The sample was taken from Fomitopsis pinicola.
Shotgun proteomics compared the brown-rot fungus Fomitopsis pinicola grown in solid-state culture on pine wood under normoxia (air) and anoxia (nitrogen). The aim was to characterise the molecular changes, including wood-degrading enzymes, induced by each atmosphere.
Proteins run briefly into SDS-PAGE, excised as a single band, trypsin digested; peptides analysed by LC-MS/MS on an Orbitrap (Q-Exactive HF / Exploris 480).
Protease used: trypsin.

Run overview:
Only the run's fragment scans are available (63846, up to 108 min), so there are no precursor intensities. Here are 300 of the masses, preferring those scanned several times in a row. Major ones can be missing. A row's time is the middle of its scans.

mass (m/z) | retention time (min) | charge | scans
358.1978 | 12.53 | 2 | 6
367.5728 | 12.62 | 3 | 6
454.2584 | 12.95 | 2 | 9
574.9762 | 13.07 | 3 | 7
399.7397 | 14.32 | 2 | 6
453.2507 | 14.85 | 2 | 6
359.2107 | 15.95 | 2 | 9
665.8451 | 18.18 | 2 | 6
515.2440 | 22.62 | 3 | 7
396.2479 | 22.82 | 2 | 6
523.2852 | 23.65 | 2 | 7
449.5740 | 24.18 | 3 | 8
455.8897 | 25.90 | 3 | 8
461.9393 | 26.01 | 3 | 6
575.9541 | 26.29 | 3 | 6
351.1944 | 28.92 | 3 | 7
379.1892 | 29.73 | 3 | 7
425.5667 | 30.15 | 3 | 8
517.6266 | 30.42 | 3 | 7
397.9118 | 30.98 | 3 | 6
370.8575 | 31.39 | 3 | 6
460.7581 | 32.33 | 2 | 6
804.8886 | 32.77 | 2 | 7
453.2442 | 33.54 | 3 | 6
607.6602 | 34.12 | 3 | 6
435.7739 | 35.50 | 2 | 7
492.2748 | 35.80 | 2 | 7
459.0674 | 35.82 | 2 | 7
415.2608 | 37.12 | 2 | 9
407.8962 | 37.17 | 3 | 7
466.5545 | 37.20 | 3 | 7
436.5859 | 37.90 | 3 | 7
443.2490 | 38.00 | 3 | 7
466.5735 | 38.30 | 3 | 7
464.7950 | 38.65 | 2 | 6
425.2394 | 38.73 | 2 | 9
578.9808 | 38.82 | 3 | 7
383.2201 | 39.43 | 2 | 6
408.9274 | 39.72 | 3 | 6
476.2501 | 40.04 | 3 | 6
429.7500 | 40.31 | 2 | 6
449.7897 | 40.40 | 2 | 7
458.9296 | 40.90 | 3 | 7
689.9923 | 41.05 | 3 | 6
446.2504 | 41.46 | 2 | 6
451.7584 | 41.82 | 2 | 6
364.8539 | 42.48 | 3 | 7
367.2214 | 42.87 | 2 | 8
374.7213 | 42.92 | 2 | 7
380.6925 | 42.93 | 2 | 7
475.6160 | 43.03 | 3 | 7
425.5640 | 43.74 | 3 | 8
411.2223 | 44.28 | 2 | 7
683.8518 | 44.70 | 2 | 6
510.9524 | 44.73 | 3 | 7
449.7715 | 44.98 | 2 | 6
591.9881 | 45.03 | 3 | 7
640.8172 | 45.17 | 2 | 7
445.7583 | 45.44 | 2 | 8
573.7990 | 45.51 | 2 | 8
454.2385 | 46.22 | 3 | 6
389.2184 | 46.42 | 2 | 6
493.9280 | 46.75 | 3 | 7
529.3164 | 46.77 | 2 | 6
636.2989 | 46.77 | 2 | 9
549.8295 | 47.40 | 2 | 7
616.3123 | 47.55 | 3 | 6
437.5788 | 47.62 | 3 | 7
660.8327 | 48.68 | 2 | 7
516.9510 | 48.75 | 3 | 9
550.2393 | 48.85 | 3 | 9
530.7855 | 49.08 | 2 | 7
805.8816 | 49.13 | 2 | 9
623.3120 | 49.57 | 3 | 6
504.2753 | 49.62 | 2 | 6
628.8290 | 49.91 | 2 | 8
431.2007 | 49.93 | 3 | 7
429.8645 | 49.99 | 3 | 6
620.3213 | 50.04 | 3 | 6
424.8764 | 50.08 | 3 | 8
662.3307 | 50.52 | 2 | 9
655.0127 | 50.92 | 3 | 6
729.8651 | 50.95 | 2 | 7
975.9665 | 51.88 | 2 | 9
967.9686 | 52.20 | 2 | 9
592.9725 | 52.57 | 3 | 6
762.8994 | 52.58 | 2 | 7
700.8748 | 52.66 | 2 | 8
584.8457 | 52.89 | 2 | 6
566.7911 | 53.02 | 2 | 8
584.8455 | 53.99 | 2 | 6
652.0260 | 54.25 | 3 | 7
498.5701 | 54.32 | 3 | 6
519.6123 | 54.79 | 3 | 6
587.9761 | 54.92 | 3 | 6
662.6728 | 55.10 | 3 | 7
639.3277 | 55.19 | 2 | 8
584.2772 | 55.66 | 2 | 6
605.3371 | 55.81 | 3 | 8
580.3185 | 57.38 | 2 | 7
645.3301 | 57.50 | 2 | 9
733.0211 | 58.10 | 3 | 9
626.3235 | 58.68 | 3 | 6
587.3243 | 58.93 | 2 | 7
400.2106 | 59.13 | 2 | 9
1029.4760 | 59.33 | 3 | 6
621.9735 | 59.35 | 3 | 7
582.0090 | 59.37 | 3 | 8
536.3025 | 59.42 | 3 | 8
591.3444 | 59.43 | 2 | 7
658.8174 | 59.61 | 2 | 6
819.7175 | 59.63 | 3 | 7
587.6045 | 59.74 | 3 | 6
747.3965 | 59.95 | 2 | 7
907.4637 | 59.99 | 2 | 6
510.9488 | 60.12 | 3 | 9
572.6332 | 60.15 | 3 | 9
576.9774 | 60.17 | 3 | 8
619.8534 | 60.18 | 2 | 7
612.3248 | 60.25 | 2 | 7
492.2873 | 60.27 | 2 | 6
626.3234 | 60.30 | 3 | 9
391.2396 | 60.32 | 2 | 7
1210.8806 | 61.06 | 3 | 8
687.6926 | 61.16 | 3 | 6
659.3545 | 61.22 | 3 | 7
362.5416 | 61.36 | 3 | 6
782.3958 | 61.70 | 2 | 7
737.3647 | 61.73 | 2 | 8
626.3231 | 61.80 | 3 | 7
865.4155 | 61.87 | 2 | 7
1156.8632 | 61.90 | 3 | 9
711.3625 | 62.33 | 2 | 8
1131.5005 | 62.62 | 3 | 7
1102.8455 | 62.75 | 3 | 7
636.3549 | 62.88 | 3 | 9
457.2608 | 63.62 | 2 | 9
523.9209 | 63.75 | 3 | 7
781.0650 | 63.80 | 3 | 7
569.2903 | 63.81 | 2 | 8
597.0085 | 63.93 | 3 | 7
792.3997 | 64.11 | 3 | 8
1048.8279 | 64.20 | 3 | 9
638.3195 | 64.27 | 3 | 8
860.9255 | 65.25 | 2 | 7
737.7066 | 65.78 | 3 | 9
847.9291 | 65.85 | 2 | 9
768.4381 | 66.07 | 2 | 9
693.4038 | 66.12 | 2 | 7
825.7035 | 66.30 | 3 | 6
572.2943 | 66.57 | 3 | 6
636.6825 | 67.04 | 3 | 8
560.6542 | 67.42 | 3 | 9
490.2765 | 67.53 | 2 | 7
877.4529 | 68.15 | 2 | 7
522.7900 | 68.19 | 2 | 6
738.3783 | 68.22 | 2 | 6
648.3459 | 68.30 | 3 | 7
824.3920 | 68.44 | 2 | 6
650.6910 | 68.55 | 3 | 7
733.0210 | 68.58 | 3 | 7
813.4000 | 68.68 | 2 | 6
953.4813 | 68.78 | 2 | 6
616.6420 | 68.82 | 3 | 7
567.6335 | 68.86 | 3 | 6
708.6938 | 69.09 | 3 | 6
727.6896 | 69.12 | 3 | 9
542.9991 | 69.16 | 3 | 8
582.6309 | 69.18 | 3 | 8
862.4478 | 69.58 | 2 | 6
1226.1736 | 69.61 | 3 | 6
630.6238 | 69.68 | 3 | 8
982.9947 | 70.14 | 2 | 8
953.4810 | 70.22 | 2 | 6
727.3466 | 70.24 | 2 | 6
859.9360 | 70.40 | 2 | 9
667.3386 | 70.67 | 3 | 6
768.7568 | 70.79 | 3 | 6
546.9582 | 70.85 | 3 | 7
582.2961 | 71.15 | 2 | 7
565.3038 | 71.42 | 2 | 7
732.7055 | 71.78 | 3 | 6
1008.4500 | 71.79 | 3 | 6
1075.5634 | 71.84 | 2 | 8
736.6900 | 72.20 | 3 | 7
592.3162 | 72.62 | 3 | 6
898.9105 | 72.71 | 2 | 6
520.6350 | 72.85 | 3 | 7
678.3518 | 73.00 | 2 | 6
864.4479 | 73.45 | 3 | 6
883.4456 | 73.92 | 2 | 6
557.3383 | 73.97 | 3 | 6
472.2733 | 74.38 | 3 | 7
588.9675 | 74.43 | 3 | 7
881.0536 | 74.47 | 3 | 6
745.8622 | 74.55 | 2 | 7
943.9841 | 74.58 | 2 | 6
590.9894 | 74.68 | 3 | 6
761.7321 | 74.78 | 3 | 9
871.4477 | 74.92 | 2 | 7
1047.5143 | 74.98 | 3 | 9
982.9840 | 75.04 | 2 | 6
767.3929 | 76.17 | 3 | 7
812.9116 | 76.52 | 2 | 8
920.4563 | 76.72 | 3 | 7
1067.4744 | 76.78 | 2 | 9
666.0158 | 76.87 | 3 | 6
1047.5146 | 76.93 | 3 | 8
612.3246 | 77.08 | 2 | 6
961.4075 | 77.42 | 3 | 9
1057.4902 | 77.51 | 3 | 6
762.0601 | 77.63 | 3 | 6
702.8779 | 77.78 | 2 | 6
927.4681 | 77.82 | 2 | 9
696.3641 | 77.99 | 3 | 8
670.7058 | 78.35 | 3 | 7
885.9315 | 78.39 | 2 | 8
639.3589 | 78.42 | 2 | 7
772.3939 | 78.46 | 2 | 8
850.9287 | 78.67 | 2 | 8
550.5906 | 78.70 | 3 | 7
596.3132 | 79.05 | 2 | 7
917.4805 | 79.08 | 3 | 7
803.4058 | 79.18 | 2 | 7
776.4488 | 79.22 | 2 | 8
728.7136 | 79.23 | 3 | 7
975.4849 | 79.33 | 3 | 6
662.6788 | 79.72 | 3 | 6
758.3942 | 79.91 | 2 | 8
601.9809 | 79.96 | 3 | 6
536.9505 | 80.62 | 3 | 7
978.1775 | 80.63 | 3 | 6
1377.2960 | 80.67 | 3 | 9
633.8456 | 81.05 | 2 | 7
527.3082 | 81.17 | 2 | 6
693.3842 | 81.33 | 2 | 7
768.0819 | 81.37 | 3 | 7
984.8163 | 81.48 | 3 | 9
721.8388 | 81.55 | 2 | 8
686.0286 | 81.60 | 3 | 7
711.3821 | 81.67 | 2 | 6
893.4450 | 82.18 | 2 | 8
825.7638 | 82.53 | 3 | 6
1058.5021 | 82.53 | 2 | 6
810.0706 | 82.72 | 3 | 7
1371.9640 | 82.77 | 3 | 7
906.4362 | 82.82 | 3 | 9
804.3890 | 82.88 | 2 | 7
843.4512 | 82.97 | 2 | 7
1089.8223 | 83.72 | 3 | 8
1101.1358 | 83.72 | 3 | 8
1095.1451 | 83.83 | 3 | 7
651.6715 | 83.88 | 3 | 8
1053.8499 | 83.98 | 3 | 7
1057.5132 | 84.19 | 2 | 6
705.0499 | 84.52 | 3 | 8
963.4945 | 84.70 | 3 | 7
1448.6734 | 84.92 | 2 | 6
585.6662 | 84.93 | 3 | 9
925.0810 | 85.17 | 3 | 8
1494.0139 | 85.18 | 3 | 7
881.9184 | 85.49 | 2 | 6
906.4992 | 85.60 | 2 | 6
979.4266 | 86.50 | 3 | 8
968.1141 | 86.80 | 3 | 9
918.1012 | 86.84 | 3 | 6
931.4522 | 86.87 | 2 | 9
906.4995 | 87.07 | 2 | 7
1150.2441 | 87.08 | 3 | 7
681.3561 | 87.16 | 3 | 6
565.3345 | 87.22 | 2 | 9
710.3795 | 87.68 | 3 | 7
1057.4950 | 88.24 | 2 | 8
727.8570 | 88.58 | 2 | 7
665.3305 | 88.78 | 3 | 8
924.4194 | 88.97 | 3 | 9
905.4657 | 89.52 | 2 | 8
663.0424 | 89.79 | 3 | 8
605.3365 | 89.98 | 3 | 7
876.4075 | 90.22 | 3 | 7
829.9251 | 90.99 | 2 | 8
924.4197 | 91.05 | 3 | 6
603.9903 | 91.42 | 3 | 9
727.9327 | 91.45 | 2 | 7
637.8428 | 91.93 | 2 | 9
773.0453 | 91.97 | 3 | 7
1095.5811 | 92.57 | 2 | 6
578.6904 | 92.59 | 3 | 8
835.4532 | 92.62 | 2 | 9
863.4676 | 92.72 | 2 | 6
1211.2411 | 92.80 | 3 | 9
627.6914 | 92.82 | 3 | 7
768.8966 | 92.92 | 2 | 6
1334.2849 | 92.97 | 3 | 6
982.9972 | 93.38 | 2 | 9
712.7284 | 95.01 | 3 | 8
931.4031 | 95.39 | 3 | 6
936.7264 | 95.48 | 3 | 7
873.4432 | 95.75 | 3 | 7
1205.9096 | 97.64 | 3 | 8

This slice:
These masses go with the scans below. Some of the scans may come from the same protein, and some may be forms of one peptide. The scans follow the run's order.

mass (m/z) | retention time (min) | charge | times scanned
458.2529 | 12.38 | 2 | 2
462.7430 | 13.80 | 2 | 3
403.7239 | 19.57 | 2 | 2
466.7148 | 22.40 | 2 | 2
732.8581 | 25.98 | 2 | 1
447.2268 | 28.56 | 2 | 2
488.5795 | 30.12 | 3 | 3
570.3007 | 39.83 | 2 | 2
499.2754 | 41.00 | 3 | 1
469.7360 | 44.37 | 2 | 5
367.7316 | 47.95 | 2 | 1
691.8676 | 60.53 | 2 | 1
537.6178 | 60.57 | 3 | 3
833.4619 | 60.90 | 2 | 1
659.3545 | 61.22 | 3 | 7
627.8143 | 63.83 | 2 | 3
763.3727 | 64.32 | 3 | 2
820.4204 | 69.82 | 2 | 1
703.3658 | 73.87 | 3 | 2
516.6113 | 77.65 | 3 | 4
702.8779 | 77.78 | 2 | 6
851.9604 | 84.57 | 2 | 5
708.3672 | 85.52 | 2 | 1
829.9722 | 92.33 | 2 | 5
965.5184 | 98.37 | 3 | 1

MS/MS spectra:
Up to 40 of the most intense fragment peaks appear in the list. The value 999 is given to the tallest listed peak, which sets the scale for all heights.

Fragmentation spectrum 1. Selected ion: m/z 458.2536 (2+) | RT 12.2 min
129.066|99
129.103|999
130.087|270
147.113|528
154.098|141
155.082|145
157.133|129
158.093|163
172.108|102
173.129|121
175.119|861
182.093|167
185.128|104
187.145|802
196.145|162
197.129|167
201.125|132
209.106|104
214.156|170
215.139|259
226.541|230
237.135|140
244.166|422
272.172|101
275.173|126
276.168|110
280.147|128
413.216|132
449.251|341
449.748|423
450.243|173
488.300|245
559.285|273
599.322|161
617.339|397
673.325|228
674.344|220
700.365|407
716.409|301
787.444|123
Assignments: y1 175.119 | y4 488.300 | y5 617.339 | y6 716.409 | y7 787.444 | y1-NH3 158.093 | b2-H2O 182.093 | a2 172.108 | prec-H2O(2+) 449.251
Leading candidate: QAVEANKR
Confidence: 99%
Alternative assignments: none close

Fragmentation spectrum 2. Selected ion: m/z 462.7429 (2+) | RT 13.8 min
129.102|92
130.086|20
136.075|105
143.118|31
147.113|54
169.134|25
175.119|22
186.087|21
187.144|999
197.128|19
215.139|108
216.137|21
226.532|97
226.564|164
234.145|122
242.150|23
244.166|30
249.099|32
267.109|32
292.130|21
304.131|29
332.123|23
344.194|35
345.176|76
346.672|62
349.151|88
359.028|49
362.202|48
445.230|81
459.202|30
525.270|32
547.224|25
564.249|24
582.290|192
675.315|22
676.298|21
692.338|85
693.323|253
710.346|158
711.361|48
Assignments: y1 147.113 | y2 234.145 | y3 362.202 | y4 525.270 | y5 582.290 | y6 710.346 | b2 215.139 | y1-H2O 129.102 | y1-NH3 130.086 | y2-H2O 216.137 | y3-H2O 344.194 | y3-NH3 345.176 | y6-H2O 692.338 | y6-NH3 693.323 | y6-H2O(2+) 346.672 | b2-H2O 197.128 | a2 187.144 | int(QG) 186.087 | int(LQ) 242.150 | int(YQ) 292.130 | int(QGY) 349.151 | imm(Y) 136.075
Leading candidate: TLQGYQSK
Confidence: 99%
Alternative assignments: none close

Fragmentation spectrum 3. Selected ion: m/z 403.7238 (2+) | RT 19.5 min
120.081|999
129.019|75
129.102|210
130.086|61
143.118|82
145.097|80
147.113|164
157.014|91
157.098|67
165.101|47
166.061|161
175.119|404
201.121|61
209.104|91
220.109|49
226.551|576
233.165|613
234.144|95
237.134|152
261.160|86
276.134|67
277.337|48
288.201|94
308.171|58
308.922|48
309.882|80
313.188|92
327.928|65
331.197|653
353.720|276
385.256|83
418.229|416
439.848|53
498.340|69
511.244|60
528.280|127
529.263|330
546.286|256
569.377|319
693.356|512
Assignments: y1 147.113 | y2 234.144 | y3 331.197 | y4 418.229 | y5 546.286 | y6 693.356 | b2 261.160 | y1-H2O 129.102 | y1-NH3 130.086 | y3-H2O 313.188 | y5-H2O 528.280 | y5-NH3 529.263 | a2 233.165 | int(FQ) 276.134 | imm(F) 120.081
Leading candidate: LFQSPSK
Confidence: 99%
Alternative assignments: none close

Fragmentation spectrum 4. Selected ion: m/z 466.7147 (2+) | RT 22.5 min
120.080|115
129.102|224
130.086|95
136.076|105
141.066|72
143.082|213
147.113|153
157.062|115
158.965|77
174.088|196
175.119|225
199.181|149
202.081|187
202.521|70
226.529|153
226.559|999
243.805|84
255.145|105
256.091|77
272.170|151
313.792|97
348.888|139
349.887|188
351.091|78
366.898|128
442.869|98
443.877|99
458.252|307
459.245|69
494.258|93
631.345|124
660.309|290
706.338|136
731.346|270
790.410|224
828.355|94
Assignments: y1 175.119 | y2 272.170 | y3 458.252 | y5 660.309 | y6 731.346 | b2 202.081 | y2-NH3 255.145 | b3-NH3 256.091 | a2 174.088
Leading candidate: NSASDWPR
Confidence: 99%
Alternative assignments: none close

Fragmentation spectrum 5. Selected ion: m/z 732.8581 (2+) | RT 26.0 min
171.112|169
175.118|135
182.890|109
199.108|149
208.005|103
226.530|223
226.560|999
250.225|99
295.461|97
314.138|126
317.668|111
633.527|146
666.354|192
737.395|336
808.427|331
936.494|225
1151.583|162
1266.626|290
Assignments: y1 175.118 | y6 666.354 | y7 737.395 | y8 808.427 | y9 936.494 | y11 1151.583 | y12 1266.626 | b2 199.108 | b3 314.138 | a2 171.112
Leading candidate: PTDTNQAAGASYIR
Confidence: 99%
Alternative assignments: none close

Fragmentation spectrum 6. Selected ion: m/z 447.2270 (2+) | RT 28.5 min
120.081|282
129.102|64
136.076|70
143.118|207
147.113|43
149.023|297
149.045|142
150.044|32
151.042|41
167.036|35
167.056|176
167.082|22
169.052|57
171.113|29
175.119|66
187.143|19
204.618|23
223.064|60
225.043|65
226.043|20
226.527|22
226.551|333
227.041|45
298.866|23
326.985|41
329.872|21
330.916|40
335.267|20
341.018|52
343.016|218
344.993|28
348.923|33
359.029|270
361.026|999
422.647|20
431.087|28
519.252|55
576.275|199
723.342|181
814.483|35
Assignments: y1 175.119 | y5 519.252 | y6 576.275 | y7 723.342 | b2 171.113 | a2 143.118 | imm(F) 120.081
Leading candidate: GIFGGEASR
Confidence: 80%
Alternative assignments: something else (confidence 20%)

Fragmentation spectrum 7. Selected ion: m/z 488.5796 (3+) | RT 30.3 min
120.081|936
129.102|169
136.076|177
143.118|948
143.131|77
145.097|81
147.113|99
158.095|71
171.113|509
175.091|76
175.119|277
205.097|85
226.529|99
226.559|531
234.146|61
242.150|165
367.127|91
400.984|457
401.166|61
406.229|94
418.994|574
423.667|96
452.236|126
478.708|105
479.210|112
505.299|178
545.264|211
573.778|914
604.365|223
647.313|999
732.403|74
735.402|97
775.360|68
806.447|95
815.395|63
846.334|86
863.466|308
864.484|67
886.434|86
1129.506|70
Assignments: y1 175.119 | y8(2+) 452.236 | y10(2+) 545.264 | y11(2+) 573.778 | y12(2+) 647.313 | b2 171.113 | y1-NH3 158.095 | y7-NH3 815.395 | y8-NH3 886.434 | a2 143.118 | int(FG) 205.097 | imm(F) 120.081
Leading candidate: GIFGGEASRDEVAR
Confidence: 90%
Alternative assignments: none close
Probably mixed in: LGAMVVATSK (2+, m/z 488.78): y1 147.113 | y2 234.146 | b3 242.150 | y4 406.229 | y5 505.299 | y6 604.365 | y7 735.402 | y8 806.447 | y9 863.466

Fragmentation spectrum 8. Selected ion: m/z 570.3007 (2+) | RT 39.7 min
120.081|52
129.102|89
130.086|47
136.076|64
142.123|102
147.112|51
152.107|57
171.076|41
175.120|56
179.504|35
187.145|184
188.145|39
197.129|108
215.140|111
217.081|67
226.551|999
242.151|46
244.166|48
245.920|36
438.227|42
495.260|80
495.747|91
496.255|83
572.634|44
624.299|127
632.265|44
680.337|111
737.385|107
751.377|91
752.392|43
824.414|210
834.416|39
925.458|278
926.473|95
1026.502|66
Assignments: y1 147.112 | y4 438.227 | y5 495.260 | y6 624.299 | y7 737.385 | y8 824.414 | y9 925.458 | y10 1026.502 | b2 215.140 | y1-H2O 129.102 | y1-NH3 130.086 | b2-H2O 197.129 | a2 187.145 | imm(F) 120.081
Leading candidate: LTTSLEGSGFK
Confidence: 99%
Alternative assignments: none close

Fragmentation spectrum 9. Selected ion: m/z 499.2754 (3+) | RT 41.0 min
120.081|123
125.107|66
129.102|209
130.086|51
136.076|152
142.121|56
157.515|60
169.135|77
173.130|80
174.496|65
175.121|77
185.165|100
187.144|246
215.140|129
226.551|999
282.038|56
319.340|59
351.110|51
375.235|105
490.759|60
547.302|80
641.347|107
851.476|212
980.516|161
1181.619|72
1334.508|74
Compared with scan 8, this peptide measures about 356.22 Da heavier. Recurring here: that scan's b2. Shifted by that mass: scan 8's y5 to 851.476 (y8 here), y6 to 980.516 (y9 here).
Assignments: y1 175.121 | y3 375.235 | y8 851.476 | y9 980.516 | y9(2+) 490.759 | y10(2+) 547.302 | y12(2+) 641.347 | b2 215.140 | a2 187.144 | imm(F) 120.081
Leading candidate: LTTSLEGSGFKVTR
Confidence: 90%
Alternative assignments: none close

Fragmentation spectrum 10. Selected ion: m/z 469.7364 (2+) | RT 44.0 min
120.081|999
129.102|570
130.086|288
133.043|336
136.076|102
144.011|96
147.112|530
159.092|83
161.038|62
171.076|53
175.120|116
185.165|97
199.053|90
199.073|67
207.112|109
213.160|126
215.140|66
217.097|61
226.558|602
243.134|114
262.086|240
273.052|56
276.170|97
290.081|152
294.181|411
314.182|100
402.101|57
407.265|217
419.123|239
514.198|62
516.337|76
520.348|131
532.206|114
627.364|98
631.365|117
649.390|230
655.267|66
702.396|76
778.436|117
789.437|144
Assignments: y1 147.112 | y2 294.181 | y3 407.265 | y4 520.348 | y5 649.390 | y6 778.436 | b2 290.081 | b3 419.123 | b4 532.206 | y1-H2O 129.102 | y1-NH3 130.086 | y2-H2O 276.170 | b4-H2O 514.198 | a1 133.043 | a2 262.086 | int(EI-CO) 215.140 | int(EI) 243.134 | imm(F) 120.081
Leading candidate: C[+57.0215]EEILFK
Confidence: 99%
Alternative assignments: none close

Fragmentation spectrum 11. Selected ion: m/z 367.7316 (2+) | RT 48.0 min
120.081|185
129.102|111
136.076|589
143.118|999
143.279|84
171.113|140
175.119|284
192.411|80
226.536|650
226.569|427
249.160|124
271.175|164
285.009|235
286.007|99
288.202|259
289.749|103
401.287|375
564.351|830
Assignments: y5 564.351 | b2 171.113 | y1-H2O 129.102 | a2 143.118 | int(KAA) 271.175 | imm(F) 120.081
Leading candidate: AVKAAFK
Confidence: 50%
Alternative assignments: something else (confidence 50%)

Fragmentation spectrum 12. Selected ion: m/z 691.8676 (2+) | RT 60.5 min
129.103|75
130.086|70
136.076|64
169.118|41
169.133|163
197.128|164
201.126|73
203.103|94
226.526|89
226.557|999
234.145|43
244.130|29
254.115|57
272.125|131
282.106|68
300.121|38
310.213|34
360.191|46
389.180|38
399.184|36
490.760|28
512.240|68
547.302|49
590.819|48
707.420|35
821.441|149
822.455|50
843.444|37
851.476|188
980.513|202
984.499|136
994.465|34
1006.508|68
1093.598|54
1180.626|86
Compared with scan 9, this peptide measures about 113.08 Da lighter. Recurring here: that scan's y8, y9, y9(2+) and y10(2+).
Assignments: y6 707.420 | y8 851.476 | y9 980.513 | y9(2+) 490.760 | y10 1093.598 | y10(2+) 547.302 | y11 1180.626 | y11(2+) 590.819 | b2 203.103 | b3-H2O 272.125
Leading candidate: TTSLEGSGFKVTR
Confidence: 90%
Alternative assignments: none close

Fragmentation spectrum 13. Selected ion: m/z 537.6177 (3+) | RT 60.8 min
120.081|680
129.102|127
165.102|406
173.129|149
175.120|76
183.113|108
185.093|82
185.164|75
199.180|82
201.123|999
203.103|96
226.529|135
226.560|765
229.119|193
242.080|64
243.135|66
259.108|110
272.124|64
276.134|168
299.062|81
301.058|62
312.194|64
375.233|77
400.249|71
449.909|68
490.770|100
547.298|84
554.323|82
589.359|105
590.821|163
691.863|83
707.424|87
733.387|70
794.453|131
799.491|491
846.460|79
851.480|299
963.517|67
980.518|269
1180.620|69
Compared with scan 9, this peptide measures about 115.03 Da heavier. The peaks in common include scan 9's y1, y3, y8, y9, y9(2+) and y10(2+).
Assignments: y1 175.120 | y3 375.233 | y6 707.424 | y7 794.453 | y8 851.480 | y9 980.518 | y9(2+) 490.770 | y10(2+) 547.298 | y11 1180.620 | y11(2+) 590.821 | y13(2+) 691.863 | b2 229.119 | a2 201.123 | int(TT-H2O) 185.093 | int(TT) 203.103 | int(LE) 243.135 | imm(F) 120.081
Leading candidate: DLTTSLEGSGFKVTR
Confidence: 99%
Alternative assignments: none close

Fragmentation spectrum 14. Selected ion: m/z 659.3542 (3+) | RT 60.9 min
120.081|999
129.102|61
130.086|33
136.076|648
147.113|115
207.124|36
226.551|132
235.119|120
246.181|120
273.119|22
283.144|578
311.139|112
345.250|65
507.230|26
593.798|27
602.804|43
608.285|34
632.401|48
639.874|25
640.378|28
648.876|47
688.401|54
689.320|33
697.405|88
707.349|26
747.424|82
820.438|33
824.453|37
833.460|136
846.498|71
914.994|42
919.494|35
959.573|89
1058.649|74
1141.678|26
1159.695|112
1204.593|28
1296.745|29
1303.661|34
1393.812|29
Assignments: y1 147.113 | y2 246.181 | y3 345.250 | y6 632.401 | y7 747.424 | y8 846.498 | y9 959.573 | y10 1058.649 | y11 1159.695 | y12 1296.745 | y12(2+) 648.876 | y13 1393.812 | y13(2+) 697.405 | y16(2+) 833.460 | y17(2+) 914.994 | b2 311.139 | y1-H2O 129.102 | y1-NH3 130.086 | y11-H2O 1141.678 | y12-H2O(2+) 639.874 | y13-H2O(2+) 688.401 | y16-H2O(2+) 824.453 | a2 283.144 | int(PH-CO) 207.124 | int(PH) 235.119 | int(SAN) 273.119 | imm(F) 120.081 | imm(Y) 136.076 | y12-H2O(2+) 13C 640.378
Leading candidate: FYSANPHTVLVDTSVVVK
Confidence: 99%
Alternative assignments: none close

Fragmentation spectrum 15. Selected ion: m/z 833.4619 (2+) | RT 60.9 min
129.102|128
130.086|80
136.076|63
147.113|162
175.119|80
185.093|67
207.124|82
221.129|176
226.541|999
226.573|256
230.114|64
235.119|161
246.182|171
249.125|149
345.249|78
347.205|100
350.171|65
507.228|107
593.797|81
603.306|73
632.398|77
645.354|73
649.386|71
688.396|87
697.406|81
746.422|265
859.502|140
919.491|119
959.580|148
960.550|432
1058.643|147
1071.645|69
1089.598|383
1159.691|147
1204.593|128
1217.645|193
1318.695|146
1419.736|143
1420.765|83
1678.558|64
Compared with scan 14, the neutral mass is about 310.13 Da lighter. Recurring here: that scan's y1, y2, y3, y6, y9, y10, y11 and y13(2+).
Assignments: y1 147.113 | y2 246.182 | y3 345.249 | y6 632.398 | y9 959.580 | y10 1058.643 | y11 1159.691 | y13(2+) 697.406 | b5 507.228 | b9 919.491 | b14 1420.765 | y1-H2O 129.102 | y1-NH3 130.086 | y13-H2O(2+) 688.396 | b12-H2O 1204.593
Leading candidate: SANPHTVLVDTSVVVK
Confidence: 99%
Alternative assignments: none close

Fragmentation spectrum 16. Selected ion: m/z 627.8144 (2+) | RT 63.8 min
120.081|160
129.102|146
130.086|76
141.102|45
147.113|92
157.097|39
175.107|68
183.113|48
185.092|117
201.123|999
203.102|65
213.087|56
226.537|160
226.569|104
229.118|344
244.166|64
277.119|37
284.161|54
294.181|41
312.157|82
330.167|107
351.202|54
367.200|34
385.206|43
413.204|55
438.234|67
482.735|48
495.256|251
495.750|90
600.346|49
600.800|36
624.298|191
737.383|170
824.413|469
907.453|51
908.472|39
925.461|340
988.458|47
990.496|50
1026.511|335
Relative to scan 8, the neutral mass is about 115.03 Da heavier. Recurring here: that scan's y1, y4, y5, y6, y7, y8, y9 and y10. Shifted by that mass: that scan's b2 to 330.167 (b3 here).
Assignments: y1 147.113 | y2 294.181 | y3 351.202 | y4 438.234 | y5 495.256 | y6 624.298 | y7 737.383 | y8 824.413 | y9 925.461 | y10 1026.511 | b2 229.118 | b3 330.167 | y1-H2O 129.102 | y1-NH3 130.086 | y9-H2O 907.453 | b3-H2O 312.157 | b4-H2O 413.204 | a2 201.123 | int(TT-CO) 175.107 | int(TT-H2O) 185.092 | int(TT) 203.102 | imm(F) 120.081
Leading candidate: DLTTSLEGSGFK
Confidence: 99%
Alternative assignments: none close

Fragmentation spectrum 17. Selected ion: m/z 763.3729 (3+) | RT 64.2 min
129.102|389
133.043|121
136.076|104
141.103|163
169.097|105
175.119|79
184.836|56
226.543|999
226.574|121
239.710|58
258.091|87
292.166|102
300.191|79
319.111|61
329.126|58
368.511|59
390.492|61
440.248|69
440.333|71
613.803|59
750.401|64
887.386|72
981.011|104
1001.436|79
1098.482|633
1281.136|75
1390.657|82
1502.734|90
Assignments: y1 175.119 | y7 887.386 | y8 1001.436 | y9 1098.482 | y10(2+) 613.803 | y12 1502.734 | b2 169.097 | b3 329.126 | a2 141.103 | int(LSV) 300.191 | imm(C(cam)) 133.043 | imm(Y) 136.076
Leading candidate: APC[+57.0215]SALSVIYKPNGEFESYR
Confidence: 90%
Alternative assignments: none close

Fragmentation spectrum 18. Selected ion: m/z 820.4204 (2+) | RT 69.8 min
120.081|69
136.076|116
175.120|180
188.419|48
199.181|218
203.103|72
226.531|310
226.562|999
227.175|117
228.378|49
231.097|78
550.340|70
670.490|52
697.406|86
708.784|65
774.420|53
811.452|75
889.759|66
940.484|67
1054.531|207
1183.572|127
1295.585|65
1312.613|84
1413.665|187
Assignments: y1 175.120 | y4 550.340 | y5 697.406 | y6 811.452 | y7 940.484 | y8 1054.531 | y9 1183.572 | y10 1312.613 | y11 1413.665 | b2 227.175 | y10-NH3 1295.585 | a2 199.181 | int(TE-CO) 203.103 | int(TE) 231.097 | imm(F) 120.081 | imm(Y) 136.076
Leading candidate: LLTEENENFYLVR
Confidence: 99%
Alternative assignments: none close

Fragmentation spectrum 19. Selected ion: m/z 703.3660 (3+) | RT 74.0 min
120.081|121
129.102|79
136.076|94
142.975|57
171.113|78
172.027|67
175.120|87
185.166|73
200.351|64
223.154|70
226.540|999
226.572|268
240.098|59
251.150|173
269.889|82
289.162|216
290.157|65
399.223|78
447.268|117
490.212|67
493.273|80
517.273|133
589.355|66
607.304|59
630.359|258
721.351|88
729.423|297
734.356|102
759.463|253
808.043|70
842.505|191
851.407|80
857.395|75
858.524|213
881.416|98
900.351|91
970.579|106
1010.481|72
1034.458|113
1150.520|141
Assignments: nothing assigned
Leading candidate: unidentified

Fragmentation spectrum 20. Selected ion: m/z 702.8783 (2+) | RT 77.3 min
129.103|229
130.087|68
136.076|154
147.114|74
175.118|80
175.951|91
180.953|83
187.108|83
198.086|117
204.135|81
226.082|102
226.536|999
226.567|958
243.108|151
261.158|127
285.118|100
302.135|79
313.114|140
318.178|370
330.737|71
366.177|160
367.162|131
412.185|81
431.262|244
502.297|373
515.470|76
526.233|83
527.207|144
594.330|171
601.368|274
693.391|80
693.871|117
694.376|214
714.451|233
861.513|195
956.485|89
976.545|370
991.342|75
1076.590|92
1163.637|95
Assignments: y1 147.114 | y2 204.135 | y3 261.158 | y4 318.178 | y5 431.262 | y6 502.297 | y7 601.368 | y8 714.451 | y9 861.513 | y10 976.545 | b2 243.108 | y1-H2O 129.103 | y1-NH3 130.087 | y2-NH3 187.108 | b2-NH3 226.082 | b3-NH3 313.114 | b4-NH3 412.185 | b5-H2O 526.233 | b5-NH3 527.207 | b9-H2O 956.485 | prec-H2O(2+) 693.871 | int(SVD) 302.135
Leading candidate: QNSVDFIVALGGGK
Confidence: 99%
Alternative assignments: none close

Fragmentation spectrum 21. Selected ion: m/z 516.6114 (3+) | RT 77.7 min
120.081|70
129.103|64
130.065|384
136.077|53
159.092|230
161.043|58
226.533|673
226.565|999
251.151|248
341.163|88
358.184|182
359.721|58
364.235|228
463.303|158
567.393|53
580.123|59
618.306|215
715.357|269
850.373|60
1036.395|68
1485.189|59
Assignments: y5 618.306 | y6 715.357 | y6(2+) 358.184 | b2 251.151 | b3 364.235 | b4 463.303 | y1-H2O 129.103 | int(PGW) 341.163 | imm(W) 159.092
Leading candidate: IHLVPWSPPGWMK
Confidence: 85%
Alternative assignments: something else (confidence 15%)

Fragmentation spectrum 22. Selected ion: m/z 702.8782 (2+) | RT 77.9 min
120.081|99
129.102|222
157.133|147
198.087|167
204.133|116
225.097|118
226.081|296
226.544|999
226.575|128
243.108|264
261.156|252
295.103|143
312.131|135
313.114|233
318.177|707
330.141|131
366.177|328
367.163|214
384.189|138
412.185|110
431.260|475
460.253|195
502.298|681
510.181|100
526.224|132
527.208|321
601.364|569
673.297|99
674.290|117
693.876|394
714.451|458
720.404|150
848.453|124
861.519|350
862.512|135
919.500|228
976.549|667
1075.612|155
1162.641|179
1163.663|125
Same precursor as scan 20. Recurring here: scan 20's y3, y4, y5, y6, y7, y8, y9 and y10.
Assignments: y2 204.133 | y3 261.156 | y4 318.177 | y5 431.260 | y6 502.298 | y7 601.364 | y8 714.451 | y9 861.519 | y10 976.549 | y11 1075.612 | y12 1162.641 | b2 243.108 | b3 330.141 | y1-H2O 129.102 | b2-H2O 225.097 | b2-NH3 226.081 | b3-H2O 312.131 | b3-NH3 313.114 | b4-NH3 412.185 | b5-H2O 526.224 | b5-NH3 527.208 | b6-H2O 673.297 | prec-H2O(2+) 693.876 | imm(F) 120.081
Leading candidate: QNSVDFIVALGGGK
Confidence: 99%
Alternative assignments: none close

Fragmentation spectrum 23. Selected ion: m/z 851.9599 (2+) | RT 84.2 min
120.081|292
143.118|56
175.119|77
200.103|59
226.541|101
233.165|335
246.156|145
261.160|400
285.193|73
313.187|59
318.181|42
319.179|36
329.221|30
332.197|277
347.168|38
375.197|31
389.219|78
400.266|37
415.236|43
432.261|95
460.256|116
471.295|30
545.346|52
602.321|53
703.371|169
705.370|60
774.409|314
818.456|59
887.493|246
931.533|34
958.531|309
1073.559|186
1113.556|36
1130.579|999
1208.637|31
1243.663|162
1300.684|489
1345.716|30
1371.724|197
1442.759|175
Assignments: y1 175.119 | y2 246.156 | y3 375.197 | y5 602.321 | y6 703.371 | y7 774.409 | y8 887.493 | y9 958.531 | y10 1073.559 | y11 1130.579 | y12 1243.663 | y13 1300.684 | y14 1371.724 | y15 1442.759 | b2 261.160 | b3 332.197 | b5 460.256 | y11-NH3 1113.556 | a2 233.165 | a5 432.261 | int(AAG) 200.103 | int(LAAG) 313.187 | imm(F) 120.081
Leading candidate: FLAAGIGDALATNLEAR
Confidence: 99%
Alternative assignments: none close
Probably mixed in: FAGVSHPGLIGTAPSTELLATWTAR (3+, m/z 851.79): y6 705.370 | y7 818.456 | y8 931.533 | b13 1208.637 | y12 1345.716

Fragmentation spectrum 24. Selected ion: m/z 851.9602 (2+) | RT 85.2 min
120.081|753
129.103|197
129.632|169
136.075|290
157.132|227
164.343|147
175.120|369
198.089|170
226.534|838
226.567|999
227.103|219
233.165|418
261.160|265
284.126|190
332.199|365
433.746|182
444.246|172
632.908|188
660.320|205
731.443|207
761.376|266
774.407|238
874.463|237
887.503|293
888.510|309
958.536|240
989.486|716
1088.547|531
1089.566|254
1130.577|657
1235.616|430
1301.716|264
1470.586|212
Same precursor as scan 23. Recurring here: that scan's b2, b3, y1, y7, y8, y9 and y11.
Assignments: y1 175.120 | y7 774.407 | y8 887.503 | y8(2+) 444.246 | y9 958.536 | y11 1130.577 | b2 261.160 | b3 332.199 | a2 233.165 | imm(F) 120.081 | y8 13C 888.510
Leading candidate: FLAAGIGDALATNLEAR
Confidence: 90%
Alternative assignments: none close
Probably mixed in: ALGPEFVDITWNAGGR (2+, m/z 851.93): y6 660.320 | y7 761.376 | y9 989.486 | y10 1088.547 | y11 1235.616

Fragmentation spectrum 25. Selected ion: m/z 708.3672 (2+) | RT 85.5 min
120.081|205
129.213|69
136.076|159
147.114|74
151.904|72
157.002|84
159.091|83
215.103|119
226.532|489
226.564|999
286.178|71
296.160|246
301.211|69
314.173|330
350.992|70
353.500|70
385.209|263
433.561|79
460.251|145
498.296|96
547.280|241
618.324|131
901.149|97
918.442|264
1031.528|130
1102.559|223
Assignments: y4 460.251 | y5 547.280 | y6 618.324 | y8 918.442 | y9 1031.528 | y10 1102.559 | b2 215.103 | b3 314.173 | b4 385.209 | b5 498.296 | b3-H2O 296.160 | a3 286.178 | imm(W) 159.091
Leading candidate: [+42.0106]-ATVALNWASPSTR
Confidence: 99%
Alternative assignments: none close

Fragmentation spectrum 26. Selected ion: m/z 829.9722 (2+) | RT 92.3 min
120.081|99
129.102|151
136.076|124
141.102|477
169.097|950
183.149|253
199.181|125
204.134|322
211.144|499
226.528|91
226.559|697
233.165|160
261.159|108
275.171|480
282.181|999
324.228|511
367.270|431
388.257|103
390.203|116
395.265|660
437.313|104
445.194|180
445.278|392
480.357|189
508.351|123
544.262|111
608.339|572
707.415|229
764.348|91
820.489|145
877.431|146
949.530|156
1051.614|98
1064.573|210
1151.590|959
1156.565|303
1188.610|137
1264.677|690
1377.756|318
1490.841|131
Assignments: y2 204.134 | y3 275.171 | y4 388.257 | y5 445.278 | y6 608.339 | y7 707.415 | y8 820.489 | y9 949.530 | y10 1064.573 | y11 1151.590 | y12 1264.677 | y13 1377.756 | y14 1490.841 | b2 169.097 | b3 282.181 | b4 395.265 | b5 508.351 | b10 1051.614 | y1-H2O 129.102 | a2 141.102 | a4 367.270 | a5 480.357 | int(PL-CO) 183.149 | int(PL) 211.144 | int(PLL) 324.228 | int(PLLL) 437.313 | int(LSDE) 445.194 | imm(Y) 136.076
Leading candidate: APLLLSDELVYGIAGK
Confidence: 99%
Alternative assignments: none close

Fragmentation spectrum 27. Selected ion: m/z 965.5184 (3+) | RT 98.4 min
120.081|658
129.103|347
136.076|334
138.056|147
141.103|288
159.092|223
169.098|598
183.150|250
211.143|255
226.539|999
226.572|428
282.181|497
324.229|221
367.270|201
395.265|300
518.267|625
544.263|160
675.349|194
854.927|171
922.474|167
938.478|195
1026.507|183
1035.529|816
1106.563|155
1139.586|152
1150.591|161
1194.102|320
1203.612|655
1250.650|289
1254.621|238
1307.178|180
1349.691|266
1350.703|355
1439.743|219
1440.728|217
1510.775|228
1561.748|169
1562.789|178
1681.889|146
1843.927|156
Against scan 26, the neutral mass is about 1235.60 Da heavier. Shared peaks include that scan's b2, b3 and b4. Moved by the same mass: that scan's y2 to 1439.743 (y14 here), y3 to 1510.775 (y15 here), y6 to 1843.927 (y18 here).
Assignments: y10 1026.507 | y11 1139.586 | y12 1254.621 | y14 1439.743 | y15 1510.775 | y18 1843.927 | y18(2+) 922.474 | y22(2+) 1150.591 | y23(2+) 1194.102 | y24(2+) 1250.650 | y25(2+) 1307.178 | b2 169.098 | b3 282.181 | b4 395.265 | y1-H2O 129.103 | a2 141.103 | a4 367.270 | int(PL-CO) 183.150 | int(PL) 211.143 | int(PLL) 324.229 | imm(F) 120.081 | imm(Y) 136.076
Leading candidate: APLLLSDELVYGIAGKDLTTSLEGSGFK
Confidence: 90%
Alternative assignments: none close

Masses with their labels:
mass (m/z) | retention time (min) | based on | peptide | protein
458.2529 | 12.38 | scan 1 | QAVEANKR | Alcohol dehydrogenase iron-type/glycerol dehydrogenase GldA domain-containing protein (S8FJF4)
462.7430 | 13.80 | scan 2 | TLQGYQSK | Glycosyl hydrolase family 30 TIM-barrel domain-containing protein (S8DVA9)
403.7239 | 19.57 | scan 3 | LFQSPSK | Alcohol dehydrogenase iron-type/glycerol dehydrogenase GldA domain-containing protein (S8FJF4)
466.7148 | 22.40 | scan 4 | NSASDWPR | Glycosyl hydrolase family 30 TIM-barrel domain-containing protein (S8DVA9)
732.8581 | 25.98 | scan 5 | PTDTNQAAGASYIR | Glycosyl hydrolase family 30 TIM-barrel domain-containing protein (S8DVA9)
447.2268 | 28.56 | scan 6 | GIFGGEASR (uncertain) | Alcohol dehydrogenase iron-type/glycerol dehydrogenase GldA domain-containing protein (S8FJF4), if the peptide is right
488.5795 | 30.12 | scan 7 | GIFGGEASRDEVAR | Alcohol dehydrogenase iron-type/glycerol dehydrogenase GldA domain-containing protein (S8FJF4)
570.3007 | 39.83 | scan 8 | LTTSLEGSGFK | Alcohol dehydrogenase iron-type/glycerol dehydrogenase GldA domain-containing protein (S8FJF4)
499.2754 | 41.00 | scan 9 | LTTSLEGSGFKVTR | Alcohol dehydrogenase iron-type/glycerol dehydrogenase GldA domain-containing protein (S8FJF4)
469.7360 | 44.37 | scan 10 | C[+57.0215]EEILFK | Alcohol dehydrogenase iron-type/glycerol dehydrogenase GldA domain-containing protein (S8FJF4)
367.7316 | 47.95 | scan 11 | AVKAAFK (uncertain) | Eukaryotic translation initiation factor 3 subunit K (S8G1S3), if the peptide is right
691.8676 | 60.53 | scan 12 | TTSLEGSGFKVTR | Alcohol dehydrogenase iron-type/glycerol dehydrogenase GldA domain-containing protein (S8FJF4)
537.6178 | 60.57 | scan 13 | DLTTSLEGSGFKVTR | Alcohol dehydrogenase iron-type/glycerol dehydrogenase GldA domain-containing protein (S8FJF4)
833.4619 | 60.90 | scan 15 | SANPHTVLVDTSVVVK | Alcohol dehydrogenase iron-type/glycerol dehydrogenase GldA domain-containing protein (S8FJF4)
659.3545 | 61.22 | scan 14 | FYSANPHTVLVDTSVVVK | Alcohol dehydrogenase iron-type/glycerol dehydrogenase GldA domain-containing protein (S8FJF4)
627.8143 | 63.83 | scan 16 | DLTTSLEGSGFK | Alcohol dehydrogenase iron-type/glycerol dehydrogenase GldA domain-containing protein (S8FJF4)
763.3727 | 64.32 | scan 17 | APC[+57.0215]SALSVIYKPNGEFESYR | Alcohol dehydrogenase iron-type/glycerol dehydrogenase GldA domain-containing protein (S8FJF4)
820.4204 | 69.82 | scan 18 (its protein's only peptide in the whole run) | LLTEENENFYLVR | Uncharacterized protein (S8FEU0) (rests on one peptide)
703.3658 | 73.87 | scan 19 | unknown | -
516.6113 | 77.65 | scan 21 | IHLVPWSPPGWMK | Glycosyl hydrolase family 30 TIM-barrel domain-containing protein (S8DVA9)
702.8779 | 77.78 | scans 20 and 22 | QNSVDFIVALGGGK | Alcohol dehydrogenase iron-type/glycerol dehydrogenase GldA domain-containing protein (S8FJF4)
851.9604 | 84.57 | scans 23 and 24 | FLAAGIGDALATNLEAR | Alcohol dehydrogenase iron-type/glycerol dehydrogenase GldA domain-containing protein (S8FJF4)
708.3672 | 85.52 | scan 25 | [+42.0106]-ATVALNWASPSTR | Eukaryotic translation initiation factor 3 subunit K (S8G1S3)
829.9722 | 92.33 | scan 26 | APLLLSDELVYGIAGK | Alcohol dehydrogenase iron-type/glycerol dehydrogenase GldA domain-containing protein (S8FJF4)
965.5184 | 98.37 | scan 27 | APLLLSDELVYGIAGKDLTTSLEGSGFK | Alcohol dehydrogenase iron-type/glycerol dehydrogenase GldA domain-containing protein (S8FJF4)

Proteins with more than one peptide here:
- Scans 1, 3, 7, 8, 9, 10, 12, 13, 14, 15, 16, 17, 20, 22, 23, 24, 26 and 27: 16 peptides of Alcohol dehydrogenase iron-type/glycerol dehydrogenase GldA domain-containing protein (FOMPIDRAFT_1024639, S8FJF4, Fomitopsis schrenkii). These scans cover residues 11-17, 38-82, 89-102, 129-166, 171-187, 211-217 and 221-228 of its 377 residues. Scan 6 may belong here too.
- Scans 2, 4, 5 and 21: 4 peptides of Glycosyl hydrolase family 30 TIM-barrel domain-containing protein (FOMPIDRAFT_60443, S8DVA9, Fomitopsis schrenkii). These scans cover residues 106-119, 171-183, 208-215 and 442-449 of its 499 residues.